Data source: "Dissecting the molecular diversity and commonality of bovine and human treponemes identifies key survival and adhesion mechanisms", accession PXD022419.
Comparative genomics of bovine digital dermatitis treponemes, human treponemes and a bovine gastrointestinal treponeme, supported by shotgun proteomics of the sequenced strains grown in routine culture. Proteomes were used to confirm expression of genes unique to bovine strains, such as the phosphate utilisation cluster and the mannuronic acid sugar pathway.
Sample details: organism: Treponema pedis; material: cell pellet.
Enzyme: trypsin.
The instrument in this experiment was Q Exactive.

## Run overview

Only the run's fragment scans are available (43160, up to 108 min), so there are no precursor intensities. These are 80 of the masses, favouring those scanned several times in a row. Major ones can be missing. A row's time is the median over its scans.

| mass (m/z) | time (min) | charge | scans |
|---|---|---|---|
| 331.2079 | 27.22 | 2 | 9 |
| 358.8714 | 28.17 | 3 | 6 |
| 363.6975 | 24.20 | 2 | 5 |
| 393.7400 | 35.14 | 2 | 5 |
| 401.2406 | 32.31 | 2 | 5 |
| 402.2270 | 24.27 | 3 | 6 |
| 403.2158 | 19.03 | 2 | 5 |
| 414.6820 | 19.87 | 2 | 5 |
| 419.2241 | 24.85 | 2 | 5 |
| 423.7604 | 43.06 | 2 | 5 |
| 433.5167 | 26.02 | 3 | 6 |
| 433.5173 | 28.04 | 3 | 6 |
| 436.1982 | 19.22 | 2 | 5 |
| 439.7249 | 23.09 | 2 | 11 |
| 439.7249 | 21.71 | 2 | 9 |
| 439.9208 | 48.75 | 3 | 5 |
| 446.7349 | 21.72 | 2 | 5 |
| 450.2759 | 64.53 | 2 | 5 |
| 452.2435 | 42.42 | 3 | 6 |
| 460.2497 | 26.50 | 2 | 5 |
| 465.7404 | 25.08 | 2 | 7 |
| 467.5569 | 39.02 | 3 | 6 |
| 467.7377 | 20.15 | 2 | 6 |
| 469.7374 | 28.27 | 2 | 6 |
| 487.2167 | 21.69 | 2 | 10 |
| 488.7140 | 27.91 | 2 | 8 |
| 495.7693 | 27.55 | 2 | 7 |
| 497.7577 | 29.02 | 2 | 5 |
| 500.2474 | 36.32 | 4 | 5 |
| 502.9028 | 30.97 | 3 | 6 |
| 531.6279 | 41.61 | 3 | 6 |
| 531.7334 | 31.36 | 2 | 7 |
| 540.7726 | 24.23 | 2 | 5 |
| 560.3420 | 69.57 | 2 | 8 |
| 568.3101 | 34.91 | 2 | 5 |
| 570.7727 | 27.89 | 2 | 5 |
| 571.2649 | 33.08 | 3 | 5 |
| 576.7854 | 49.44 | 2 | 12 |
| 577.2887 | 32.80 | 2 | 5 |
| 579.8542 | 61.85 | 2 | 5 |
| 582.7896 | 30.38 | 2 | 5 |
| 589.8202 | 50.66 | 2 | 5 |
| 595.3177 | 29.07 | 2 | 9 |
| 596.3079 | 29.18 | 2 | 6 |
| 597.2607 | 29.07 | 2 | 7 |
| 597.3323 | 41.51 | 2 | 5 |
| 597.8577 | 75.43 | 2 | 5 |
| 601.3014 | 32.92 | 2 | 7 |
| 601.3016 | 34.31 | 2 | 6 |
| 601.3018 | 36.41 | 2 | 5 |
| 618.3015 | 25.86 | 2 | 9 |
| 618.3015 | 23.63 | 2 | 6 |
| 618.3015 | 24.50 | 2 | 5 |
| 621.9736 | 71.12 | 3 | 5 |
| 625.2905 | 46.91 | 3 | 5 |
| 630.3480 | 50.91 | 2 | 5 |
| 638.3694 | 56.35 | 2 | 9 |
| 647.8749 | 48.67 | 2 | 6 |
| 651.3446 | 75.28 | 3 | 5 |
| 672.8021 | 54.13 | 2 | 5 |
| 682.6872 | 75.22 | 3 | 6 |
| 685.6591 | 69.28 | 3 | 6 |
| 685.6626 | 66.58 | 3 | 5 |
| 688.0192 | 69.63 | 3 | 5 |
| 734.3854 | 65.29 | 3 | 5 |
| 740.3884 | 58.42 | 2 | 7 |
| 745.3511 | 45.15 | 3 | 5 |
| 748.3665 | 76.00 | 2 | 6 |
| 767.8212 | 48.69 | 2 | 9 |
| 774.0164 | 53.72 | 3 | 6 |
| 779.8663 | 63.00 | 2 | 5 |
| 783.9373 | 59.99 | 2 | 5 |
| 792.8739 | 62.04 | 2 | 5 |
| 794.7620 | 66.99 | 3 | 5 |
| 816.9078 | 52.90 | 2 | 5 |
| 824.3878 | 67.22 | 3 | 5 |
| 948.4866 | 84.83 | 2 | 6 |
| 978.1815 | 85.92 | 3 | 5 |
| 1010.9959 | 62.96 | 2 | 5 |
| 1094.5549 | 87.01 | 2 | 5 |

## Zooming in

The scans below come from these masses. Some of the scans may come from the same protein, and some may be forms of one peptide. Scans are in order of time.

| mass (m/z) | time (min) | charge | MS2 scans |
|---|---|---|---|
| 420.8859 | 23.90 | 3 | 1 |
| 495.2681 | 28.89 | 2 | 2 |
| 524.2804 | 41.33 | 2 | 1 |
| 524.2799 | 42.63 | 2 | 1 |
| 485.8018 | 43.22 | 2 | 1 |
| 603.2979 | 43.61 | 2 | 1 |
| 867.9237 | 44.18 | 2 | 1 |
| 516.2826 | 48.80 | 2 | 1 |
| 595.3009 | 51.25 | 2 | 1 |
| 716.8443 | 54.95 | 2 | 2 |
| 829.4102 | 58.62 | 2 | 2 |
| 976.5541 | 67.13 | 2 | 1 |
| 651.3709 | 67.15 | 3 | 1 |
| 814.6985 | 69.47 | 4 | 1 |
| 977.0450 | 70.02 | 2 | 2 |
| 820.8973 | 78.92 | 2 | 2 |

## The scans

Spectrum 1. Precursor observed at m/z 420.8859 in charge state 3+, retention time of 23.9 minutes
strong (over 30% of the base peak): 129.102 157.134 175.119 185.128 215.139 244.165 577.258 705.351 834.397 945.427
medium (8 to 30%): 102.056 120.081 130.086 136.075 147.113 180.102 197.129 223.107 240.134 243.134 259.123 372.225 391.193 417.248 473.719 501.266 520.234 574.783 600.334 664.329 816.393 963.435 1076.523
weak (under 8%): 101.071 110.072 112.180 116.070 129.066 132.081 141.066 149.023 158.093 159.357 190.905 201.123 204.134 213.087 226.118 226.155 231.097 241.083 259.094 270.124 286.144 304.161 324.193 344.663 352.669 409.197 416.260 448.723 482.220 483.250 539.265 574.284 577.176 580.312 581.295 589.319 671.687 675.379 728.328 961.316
Fragment ions:
175.119,y1 +R
304.161,y2 +E
391.193,y3 +S
520.234,y4 +E
577.258,y5 +G
705.351,y6 +K
834.397,y7 +E
963.435,y8 +E
482.220,y8^2
1076.523,y9 +L
574.284,y10^2 +A
185.128,b2 +LA
158.093,y1-17
344.663,y6-17^2
816.393,y7-18
945.427,y8-18
157.134,a2
215.139,int LE-28
231.097,int EE-28
241.083,int EE-18
243.134,int LE
259.094,int EE
102.056,imm E
Putative peptide: LALEEKGESER (confidence 99%)

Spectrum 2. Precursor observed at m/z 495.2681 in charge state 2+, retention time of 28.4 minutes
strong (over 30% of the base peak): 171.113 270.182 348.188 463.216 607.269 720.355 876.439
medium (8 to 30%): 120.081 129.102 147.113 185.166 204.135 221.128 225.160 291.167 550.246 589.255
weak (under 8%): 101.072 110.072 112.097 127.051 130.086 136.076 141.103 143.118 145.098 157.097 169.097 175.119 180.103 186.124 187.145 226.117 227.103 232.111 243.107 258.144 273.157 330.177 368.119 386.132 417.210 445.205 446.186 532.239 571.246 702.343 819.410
Fragment ions:
147.113,y1 +K
204.135,y2 +G
291.167,y3 +S
348.188,y4 +G
463.216,y5 +N[Deamidated]
232.111,y5^2
550.246,y6 +S
607.269,y7 +G
720.355,y8 +I
876.439,y10 +GV
171.113,b2 +IG
270.182,b3 +V
129.102,y1-18
130.086,y1-17
186.124,y2-18
273.157,y3-18
330.177,y4-18
445.205,y5-18
446.186,y5-17
532.239,y6-18
589.255,y7-18
702.343,y8-18
143.118,a2
157.097,int GV
258.144,int IGS
Putative peptide: IGVIGSN[Deamidated]GSGK (confidence 99%)

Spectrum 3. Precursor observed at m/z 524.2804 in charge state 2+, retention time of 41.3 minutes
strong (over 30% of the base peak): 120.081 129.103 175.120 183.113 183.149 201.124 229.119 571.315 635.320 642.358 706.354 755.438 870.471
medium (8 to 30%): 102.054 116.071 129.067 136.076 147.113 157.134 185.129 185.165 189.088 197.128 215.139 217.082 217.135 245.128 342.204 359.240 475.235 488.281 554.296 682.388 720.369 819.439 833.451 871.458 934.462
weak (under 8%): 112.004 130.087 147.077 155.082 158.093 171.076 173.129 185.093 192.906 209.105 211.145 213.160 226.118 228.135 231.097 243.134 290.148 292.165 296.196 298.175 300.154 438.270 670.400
Fragment ions:
175.120,y1 +R
359.240,y3 +AL
488.281,y4 +E
635.320,y5 +M[Oxidation]
706.354,y6 +A
819.439,y7 +L
934.462,y8 +D
229.119,b2 +LD
342.204,b3 +L
158.093,y1-17
642.358,y6-64
755.438,y7-64
870.471,y8-64
201.124,a2
300.154,int DLA
102.054,imm E
Putative peptide: LDLAM[Oxidation]EALR (confidence 99%)

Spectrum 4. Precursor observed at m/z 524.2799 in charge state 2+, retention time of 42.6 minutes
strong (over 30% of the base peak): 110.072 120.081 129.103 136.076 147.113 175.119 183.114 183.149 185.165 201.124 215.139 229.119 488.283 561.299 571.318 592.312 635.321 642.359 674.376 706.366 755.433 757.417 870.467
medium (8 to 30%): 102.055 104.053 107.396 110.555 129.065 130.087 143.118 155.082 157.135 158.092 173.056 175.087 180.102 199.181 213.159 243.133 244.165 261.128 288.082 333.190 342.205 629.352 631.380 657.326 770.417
Same precursor as scan 3. Shared peaks include that scan's b2, b3, y1, y4, y5 and y6.
Fragment ions:
175.119,y1 +R
488.283,y4 +EAL
635.321,y5 +M[Oxidation]
706.366,y6 +A
229.119,b2 +LD
342.205,b3 +L
158.092,y1-17
571.318,y5-64
642.359,y6-64
870.467,y8-64
201.124,a2
102.055,imm E
104.053,imm M
Putative peptide: LDLAM[Oxidation]EALR (confidence 99%)

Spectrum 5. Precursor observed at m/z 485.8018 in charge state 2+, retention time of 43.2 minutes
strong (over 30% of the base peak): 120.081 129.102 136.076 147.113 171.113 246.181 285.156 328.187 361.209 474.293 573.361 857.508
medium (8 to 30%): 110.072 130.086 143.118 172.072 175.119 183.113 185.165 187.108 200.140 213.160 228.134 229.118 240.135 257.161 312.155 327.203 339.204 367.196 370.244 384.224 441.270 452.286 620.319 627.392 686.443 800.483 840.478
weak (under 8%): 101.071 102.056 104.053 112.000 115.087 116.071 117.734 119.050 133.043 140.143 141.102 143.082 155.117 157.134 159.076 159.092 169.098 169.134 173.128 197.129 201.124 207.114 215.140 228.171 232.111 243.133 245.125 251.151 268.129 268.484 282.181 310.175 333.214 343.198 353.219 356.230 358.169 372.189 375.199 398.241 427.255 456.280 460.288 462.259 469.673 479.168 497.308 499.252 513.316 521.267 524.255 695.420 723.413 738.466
Fragment ions:
147.113,y1 +K
246.181,y2 +V
361.209,y3 +D
474.293,y4 +I
573.361,y5 +V
686.443,y6 +L
800.483,y7 +N
857.508,y8 +G
171.113,b2 +LG
285.156,b3 +N
398.241,b4 +L
497.308,b5 +V
129.102,y1-18
130.086,y1-17
228.171,y2-18
343.198,y3-18
456.280,y4-18
840.478,y8-17
268.129,b3-17
143.118,a2
257.161,a3
370.244,a4
172.072,int GN
185.165,int LV-28
200.140,int NL-28
201.124,int ID-28
213.160,int LV
228.134,int NL
229.118,int ID
327.203,int NLV
328.187,int VID
384.224,int GNLV
427.255,int VIDV
441.270,int LVID
Putative peptide: LGNLVIDVK (confidence 99%)

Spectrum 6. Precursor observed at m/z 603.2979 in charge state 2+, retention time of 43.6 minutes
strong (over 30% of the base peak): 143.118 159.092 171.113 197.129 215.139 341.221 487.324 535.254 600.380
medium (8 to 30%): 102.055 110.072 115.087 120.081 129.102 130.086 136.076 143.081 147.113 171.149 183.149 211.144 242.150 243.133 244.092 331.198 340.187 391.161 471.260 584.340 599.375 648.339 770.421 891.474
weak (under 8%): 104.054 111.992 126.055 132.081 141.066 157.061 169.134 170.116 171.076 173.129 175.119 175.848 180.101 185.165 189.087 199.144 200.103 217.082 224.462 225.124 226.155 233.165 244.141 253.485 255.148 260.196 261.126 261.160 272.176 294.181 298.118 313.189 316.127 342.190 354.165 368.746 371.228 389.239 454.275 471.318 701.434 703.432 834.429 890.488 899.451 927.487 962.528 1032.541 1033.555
Fragment ions:
147.113,y1 +K
331.198,y3 +SP
535.254,y5 +GM[Oxidation]
648.339,y6 +I
243.133,b2 +EL
129.102,y1-18
130.086,y1-17
226.155,y2-18
313.189,y3-18
584.340,y6-64
770.421,y7-64
225.124,b2-18
354.165,b3-18
102.055,a1
215.139,a2
104.054,imm M
159.092,imm W
Putative peptide: ELEWIGM[Oxidation]SPK (confidence 99%)

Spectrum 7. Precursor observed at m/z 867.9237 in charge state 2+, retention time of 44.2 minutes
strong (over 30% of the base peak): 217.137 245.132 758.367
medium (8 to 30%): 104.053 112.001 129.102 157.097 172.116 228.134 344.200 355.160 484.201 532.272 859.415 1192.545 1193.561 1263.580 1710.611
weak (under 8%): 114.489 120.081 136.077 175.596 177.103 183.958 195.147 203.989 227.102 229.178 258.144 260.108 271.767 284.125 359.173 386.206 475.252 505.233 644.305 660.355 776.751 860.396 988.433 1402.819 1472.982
Fragment ions:
475.252,y4
532.272,y5 +G
758.367,y7 +PE
859.415,y8 +T
1192.545,y11 +GFE
1263.580,y12 +A
245.132,b2 +MI
344.200,b3 +V
129.102,y1-18
258.144,y2-17
386.206,y3-18
217.137,a2
157.097,int VG
227.102,int PE
228.134,int VGA
284.125,int PEG
355.160,int PEGA
484.201,int PEGAE
104.053,imm M
120.081,imm F
Putative peptide: MIVGAAGFETPEGAEQK (confidence 99%)

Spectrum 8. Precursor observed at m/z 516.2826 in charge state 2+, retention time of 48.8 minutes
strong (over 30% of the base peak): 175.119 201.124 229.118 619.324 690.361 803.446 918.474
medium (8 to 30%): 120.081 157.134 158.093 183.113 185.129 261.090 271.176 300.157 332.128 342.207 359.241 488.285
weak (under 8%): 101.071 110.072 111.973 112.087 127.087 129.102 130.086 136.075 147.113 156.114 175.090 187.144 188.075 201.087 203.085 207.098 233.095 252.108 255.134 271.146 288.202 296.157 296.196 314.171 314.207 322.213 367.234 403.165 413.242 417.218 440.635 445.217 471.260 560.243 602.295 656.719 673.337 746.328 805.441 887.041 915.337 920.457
Against scan 4, the neutral mass is about 15.99 Da lighter. Shared peaks include scan 4's b2, b3, y1 and y4. Moved by the same mass: scan 4's y5 to 619.324, y6 to 690.361.
Fragment ions:
175.119,y1 +R
288.202,y2 +L
359.241,y3 +A
488.285,y4 +E
619.324,y5 +M
690.361,y6 +A
803.446,y7 +L
918.474,y8 +D
229.118,b2 +LD
342.207,b3 +L
413.242,b4 +A
158.093,y1-17
271.176,y2-17
471.260,y4-17
602.295,y5-17
673.337,y6-17
201.124,a2
314.207,a3
157.134,int LA-28
175.090,int AM-28
185.129,int LA
201.087,int EA
203.085,int AM
233.095,int ME-28
261.090,int ME
300.157,int DLA
314.171,int EAL
332.128,int AME
403.165,int AMEA
112.087,imm R-17
Putative peptide: LDLAMEALR (confidence 99%)

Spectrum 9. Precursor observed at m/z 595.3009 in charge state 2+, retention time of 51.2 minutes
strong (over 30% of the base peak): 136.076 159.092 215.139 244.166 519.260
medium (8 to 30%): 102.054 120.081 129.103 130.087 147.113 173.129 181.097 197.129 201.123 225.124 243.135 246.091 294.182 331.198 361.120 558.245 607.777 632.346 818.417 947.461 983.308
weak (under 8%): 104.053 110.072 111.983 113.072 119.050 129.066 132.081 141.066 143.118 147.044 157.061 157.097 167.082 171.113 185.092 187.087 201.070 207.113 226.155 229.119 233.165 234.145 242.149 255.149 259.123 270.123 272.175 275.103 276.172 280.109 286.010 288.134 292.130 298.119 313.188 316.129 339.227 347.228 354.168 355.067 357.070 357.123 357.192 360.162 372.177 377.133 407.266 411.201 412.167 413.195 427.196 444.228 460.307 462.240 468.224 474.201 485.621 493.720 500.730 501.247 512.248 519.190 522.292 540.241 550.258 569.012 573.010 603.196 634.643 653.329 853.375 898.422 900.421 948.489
Relative to scan 6, the neutral mass is about 15.99 Da lighter. Shared peaks include scan 6's b2, y1 and y3. Shifted by that mass: that scan's y5 to 519.260, y6 to 632.346.
Fragment ions:
147.113,y1 +K
244.166,y2 +P
331.198,y3 +S
462.240,y4 +M
519.260,y5 +G
632.346,y6 +I
818.417,y7 +W
947.461,y8 +E
243.135,b2 +EL
372.177,b3 +E
129.103,y1-18
130.087,y1-17
226.155,y2-18
313.188,y3-18
444.228,y4-18
501.247,y5-18
225.124,b2-18
354.168,b3-18
540.241,b4-18
653.329,b5-18
102.054,a1
215.139,a2
143.118,int IG-28
157.097,int SP-28
167.082,int SP-18
171.113,int IG
185.092,int SP
288.134,int EW-28
298.119,int EW-18
316.129,int EW
357.192,int WIG
104.053,imm M
159.092,imm W
Putative peptide: ELEWIGMSPK (confidence 99%)

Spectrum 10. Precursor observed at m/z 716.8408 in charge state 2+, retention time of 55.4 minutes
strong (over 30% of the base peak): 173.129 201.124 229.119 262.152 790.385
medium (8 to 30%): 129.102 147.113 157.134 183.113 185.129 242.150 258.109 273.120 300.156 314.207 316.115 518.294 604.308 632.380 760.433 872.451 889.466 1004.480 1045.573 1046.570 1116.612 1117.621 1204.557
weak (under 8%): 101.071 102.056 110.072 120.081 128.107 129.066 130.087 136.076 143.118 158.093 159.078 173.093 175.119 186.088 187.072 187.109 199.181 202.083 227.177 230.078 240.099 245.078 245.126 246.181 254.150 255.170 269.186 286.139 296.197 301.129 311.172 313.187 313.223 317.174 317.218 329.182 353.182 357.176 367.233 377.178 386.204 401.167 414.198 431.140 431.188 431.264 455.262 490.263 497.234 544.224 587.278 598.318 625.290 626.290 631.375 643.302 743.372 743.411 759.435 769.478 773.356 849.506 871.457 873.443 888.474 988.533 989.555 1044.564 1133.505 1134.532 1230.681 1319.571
Fragment ions:
175.119,y1 +R
262.152,y2 +S
377.178,y3 +D
490.263,y4 +L
604.308,y5 +N
790.385,y6 +W
1004.480,y8 +DV
1204.557,y10 +AE
229.119,b2 +LD
300.156,b3 +A
544.224,b5 +ED
158.093,y1-17
245.126,y2-17
587.278,y5-17
773.356,y6-17
625.290,b6-18
201.124,a2
316.115,int DAE
431.140,int DAED
102.056,imm E
Putative peptide: LDAEDVWNLDSR (confidence 99%)

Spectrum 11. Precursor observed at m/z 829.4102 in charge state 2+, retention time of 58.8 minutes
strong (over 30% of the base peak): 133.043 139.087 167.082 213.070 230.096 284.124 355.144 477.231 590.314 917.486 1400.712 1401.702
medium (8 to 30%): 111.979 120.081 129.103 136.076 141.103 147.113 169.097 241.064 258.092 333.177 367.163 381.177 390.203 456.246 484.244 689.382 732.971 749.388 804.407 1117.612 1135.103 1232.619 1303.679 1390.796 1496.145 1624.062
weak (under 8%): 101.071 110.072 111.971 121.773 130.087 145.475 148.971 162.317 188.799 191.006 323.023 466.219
Fragment ions:
147.113,y1 +K
333.177,y3 +GE
390.203,y4 +G
477.231,y5 +S
590.314,y6 +L
689.382,y7 +V
804.407,y8 +D
917.486,y9 +I
1117.612,y11 +TV
1232.619,y12 +D
1303.679,y13 +A
1400.712,y14 +P
749.388,y15^2 +P
258.092,b2 +C[Carbamidomethyl]P
355.144,b3 +P
129.103,y1-18
130.087,y1-17
133.043,a1
230.096,a2
141.103,int PA-28
169.097,int PA
284.124,int PAD
381.177,int PPAD
Putative peptide: C[Carbamidomethyl]PPADTVIDVLSGGEK (confidence 99%)

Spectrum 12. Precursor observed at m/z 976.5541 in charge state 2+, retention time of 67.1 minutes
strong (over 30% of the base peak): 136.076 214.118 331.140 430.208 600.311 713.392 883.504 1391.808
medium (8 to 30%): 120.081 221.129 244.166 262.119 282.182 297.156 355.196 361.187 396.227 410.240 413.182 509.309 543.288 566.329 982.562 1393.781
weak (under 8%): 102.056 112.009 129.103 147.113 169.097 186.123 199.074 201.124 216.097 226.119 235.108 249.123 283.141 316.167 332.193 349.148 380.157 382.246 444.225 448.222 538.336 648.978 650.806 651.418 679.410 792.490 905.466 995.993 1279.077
Fragment ions:
147.113,y1 +K
332.193,y4 +GAG
543.288,y6 +PN
600.311,y7 +G
713.392,y8 +I
883.504,y10 +GI
982.562,y11 +V
1391.808,y16
214.118,b2 +VN
361.187,b3 +F
448.222,b4 +S
129.103,y1-18
430.208,b4-18
186.123,a2
169.097,int PA
201.124,int SI
226.119,int PAG
235.108,int FS
262.119,int NF
282.182,int IPA
297.156,int PAGA
331.140,int NFS-18
349.148,int NFS
410.240,int PAGAI
509.309,int PAGAIV
120.081,imm F
Putative peptide: VNFSIPAGAIVGIIGPNGAGK (confidence 99%)

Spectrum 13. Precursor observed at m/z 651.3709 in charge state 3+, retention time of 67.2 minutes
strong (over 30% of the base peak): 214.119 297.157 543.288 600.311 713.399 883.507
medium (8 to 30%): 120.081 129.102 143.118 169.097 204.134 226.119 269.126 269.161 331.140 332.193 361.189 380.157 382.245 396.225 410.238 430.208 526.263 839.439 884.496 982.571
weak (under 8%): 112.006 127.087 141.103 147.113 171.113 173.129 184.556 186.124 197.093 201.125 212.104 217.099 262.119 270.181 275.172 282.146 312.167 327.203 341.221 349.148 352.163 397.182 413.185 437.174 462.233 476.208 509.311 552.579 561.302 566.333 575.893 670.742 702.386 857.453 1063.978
The same neutral mass as scan 12, in a different charge state and at about the same time. Shared peaks include scan 12's b3, y1, y4, y6, y7, y8, y10 and y11.
Fragment ions:
147.113,y1 +K
204.134,y2 +G
275.172,y3 +A
332.193,y4 +G
543.288,y6 +PN
600.311,y7 +G
713.399,y8 +I
883.507,y10 +GI
982.571,y11 +V
214.119,b2 +VN
361.189,b3 +F
561.302,b5 +SI
857.453,b9
129.102,y1-18
526.263,y6-17
197.093,b2-17
430.208,b4-18
839.439,b9-18
186.124,a2
141.103,int PA-28
143.118,int GI-28
169.097,int PA
171.113,int GI
173.129,int SI-28
201.125,int SI
212.104,int PN
226.119,int PAG
262.119,int NF
269.126,int GPN
270.181,int IVG
297.157,int PAGA
331.140,int NFS-18
341.221,int GAIV
349.148,int NFS
397.182,int PNGAG
410.238,int PAGAI
462.233,int NFSI
509.311,int PAGAIV
120.081,imm F
Putative peptide: VNFSIPAGAIVGIIGPNGAGK (confidence 99%)

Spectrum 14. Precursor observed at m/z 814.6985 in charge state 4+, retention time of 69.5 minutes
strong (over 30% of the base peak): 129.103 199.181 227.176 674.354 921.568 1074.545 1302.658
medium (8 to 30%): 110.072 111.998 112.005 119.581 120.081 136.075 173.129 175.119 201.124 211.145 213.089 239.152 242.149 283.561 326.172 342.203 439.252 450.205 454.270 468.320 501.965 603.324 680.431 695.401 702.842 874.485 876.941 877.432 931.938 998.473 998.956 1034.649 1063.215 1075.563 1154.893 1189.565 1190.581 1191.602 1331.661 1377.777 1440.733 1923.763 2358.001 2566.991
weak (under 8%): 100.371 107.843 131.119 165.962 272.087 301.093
Fragment ions:
175.119,y1 +R
603.324,y4 +WLE
674.354,y5 +A
874.485,y7 +TV
1074.545,y9 +AE
1189.565,y10 +D
1302.658,y11 +L
998.473,y17^2
227.176,b2 +LL
468.320,b4 +LQ
921.568,b8
1034.649,b9 +L
931.938,y16-18^2
199.181,a2
173.129,int TV-28
201.124,int TV
242.149,int LQ
326.172,int PDI
342.203,int DIL
439.252,int PDIL
450.205,int PTNH
110.072,imm H
Putative peptide: LLLQKPDILLLDEPTNHLDAETVAWLER (confidence 90%)

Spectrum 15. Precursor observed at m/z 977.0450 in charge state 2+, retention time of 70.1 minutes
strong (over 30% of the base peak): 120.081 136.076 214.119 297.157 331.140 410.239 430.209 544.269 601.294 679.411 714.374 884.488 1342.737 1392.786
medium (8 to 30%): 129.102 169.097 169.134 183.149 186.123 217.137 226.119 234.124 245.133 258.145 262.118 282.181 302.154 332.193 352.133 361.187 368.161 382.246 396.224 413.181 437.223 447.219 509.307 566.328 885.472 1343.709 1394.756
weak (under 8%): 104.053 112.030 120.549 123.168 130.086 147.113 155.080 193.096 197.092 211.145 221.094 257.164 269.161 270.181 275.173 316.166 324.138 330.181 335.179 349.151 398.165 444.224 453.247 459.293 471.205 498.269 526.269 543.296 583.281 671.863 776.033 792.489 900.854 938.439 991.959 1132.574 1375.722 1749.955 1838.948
Against scan 12, the neutral mass is about 0.98 Da heavier. Recurring here: that scan's b2, b3, y1 and y4. Moved by the same mass: that scan's y6 to 544.269, y7 to 601.294, y8 to 714.374, y10 to 884.488, y16 to 1392.786.
Fragment ions:
147.113,y1 +K
275.173,y3 +AG
332.193,y4 +G
447.219,y5 +N[Deamidated]
544.269,y6 +P
601.294,y7 +G
714.374,y8 +I
884.488,y10 +GI
1392.786,y16
214.119,b2 +VN
361.187,b3 +F
1749.955,b19
129.102,y1-18
130.086,y1-17
258.145,y3-17
197.092,b2-17
430.209,b4-18
543.296,b5-18
186.123,a2
155.080,int GP
169.097,int PA
183.149,int IP-28
211.145,int IP
226.119,int PAG
234.124,int NF-28
262.118,int NF
270.181,int IVG
282.181,int IPA
297.157,int PAGA
331.140,int NFS-18
349.151,int NFS
398.165,int PN[Deamidated]GAG
410.239,int PAGAI
509.307,int PAGAIV
120.081,imm F
Putative peptide: VNFSIPAGAIVGIIGPN[Deamidated]GAGK (confidence 99%)

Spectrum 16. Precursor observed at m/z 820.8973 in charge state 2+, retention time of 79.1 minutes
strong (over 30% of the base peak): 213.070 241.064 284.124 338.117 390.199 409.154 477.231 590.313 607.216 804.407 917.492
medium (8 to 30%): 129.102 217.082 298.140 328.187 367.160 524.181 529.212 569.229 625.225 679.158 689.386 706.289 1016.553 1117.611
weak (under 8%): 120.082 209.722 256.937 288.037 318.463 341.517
Relative to scan 11, this peptide measures about 17.03 Da lighter. Recurring here: that scan's y4, y5, y6, y7, y8, y9 and y11. Moved by the same mass: that scan's b2 to 241.064, b3 to 338.117.
Fragment ions:
390.199,y4
477.231,y5 +S
590.313,y6 +L
689.386,y7 +V
804.407,y8 +D
917.492,y9 +I
1016.553,y10 +V
1117.611,y11 +T
241.064,b2 +C[Pyro-carbamidomethyl]P
338.117,b3 +P
409.154,b4 +A
524.181,b5 +D
625.225,b6 +T
129.102,y1-18
607.216,b6-18
706.289,b7-18
213.070,a2
217.082,int DT
284.124,int PAD
328.187,int VID
Putative peptide: C[Pyro-carbamidomethyl]PPADTVIDVLSGGEK (confidence 75%) or another sequence or form (confidence 25%)

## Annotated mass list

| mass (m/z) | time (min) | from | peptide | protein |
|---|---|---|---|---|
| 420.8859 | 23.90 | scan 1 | LALEEKGESER | ettA |
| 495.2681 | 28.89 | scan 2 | IGVIGSN[Deamidated]GSGK | ettA |
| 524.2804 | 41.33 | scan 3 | LDLAM[Oxidation]EALR | ettA |
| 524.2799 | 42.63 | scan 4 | LDLAM[Oxidation]EALR | ettA |
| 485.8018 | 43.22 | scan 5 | LGNLVIDVK | ettA |
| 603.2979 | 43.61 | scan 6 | ELEWIGM[Oxidation]SPK | ettA |
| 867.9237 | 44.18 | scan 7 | MIVGAAGFETPEGAEQK | ettA |
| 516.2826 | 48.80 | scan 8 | LDLAMEALR | ettA |
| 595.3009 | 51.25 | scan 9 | ELEWIGMSPK | ettA |
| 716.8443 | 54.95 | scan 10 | LDAEDVWNLDSR | ettA |
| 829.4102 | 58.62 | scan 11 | C[Carbamidomethyl]PPADTVIDVLSGGEK | ettA |
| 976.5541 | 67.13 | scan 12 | VNFSIPAGAIVGIIGPNGAGK | ettA |
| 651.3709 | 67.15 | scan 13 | VNFSIPAGAIVGIIGPNGAGK | ettA |
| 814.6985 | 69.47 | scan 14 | LLLQKPDILLLDEPTNHLDAETVAWLER | ettA |
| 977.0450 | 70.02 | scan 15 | VNFSIPAGAIVGIIGPN[Deamidated]GAGK | ettA |
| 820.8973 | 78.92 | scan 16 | C[Pyro-carbamidomethyl]PPADTVIDVLSGGEK (uncertain) | ettA, if the peptide is right |

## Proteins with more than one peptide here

- Scans 1, 2, 3, 4, 5, 6, 7, 8, 9, 10, 11, 12, 13, 14 and 15: 10 peptides of Energy-dependent translational throttle protein EttA (ettA, S5ZVB3, Treponema pedis). These scans cover residues 40-50, 137-173, 181-208, 260-270, 277-286, 324-332, 347-367 and 373-389 of its 582 residues. Scan 16 may belong here too.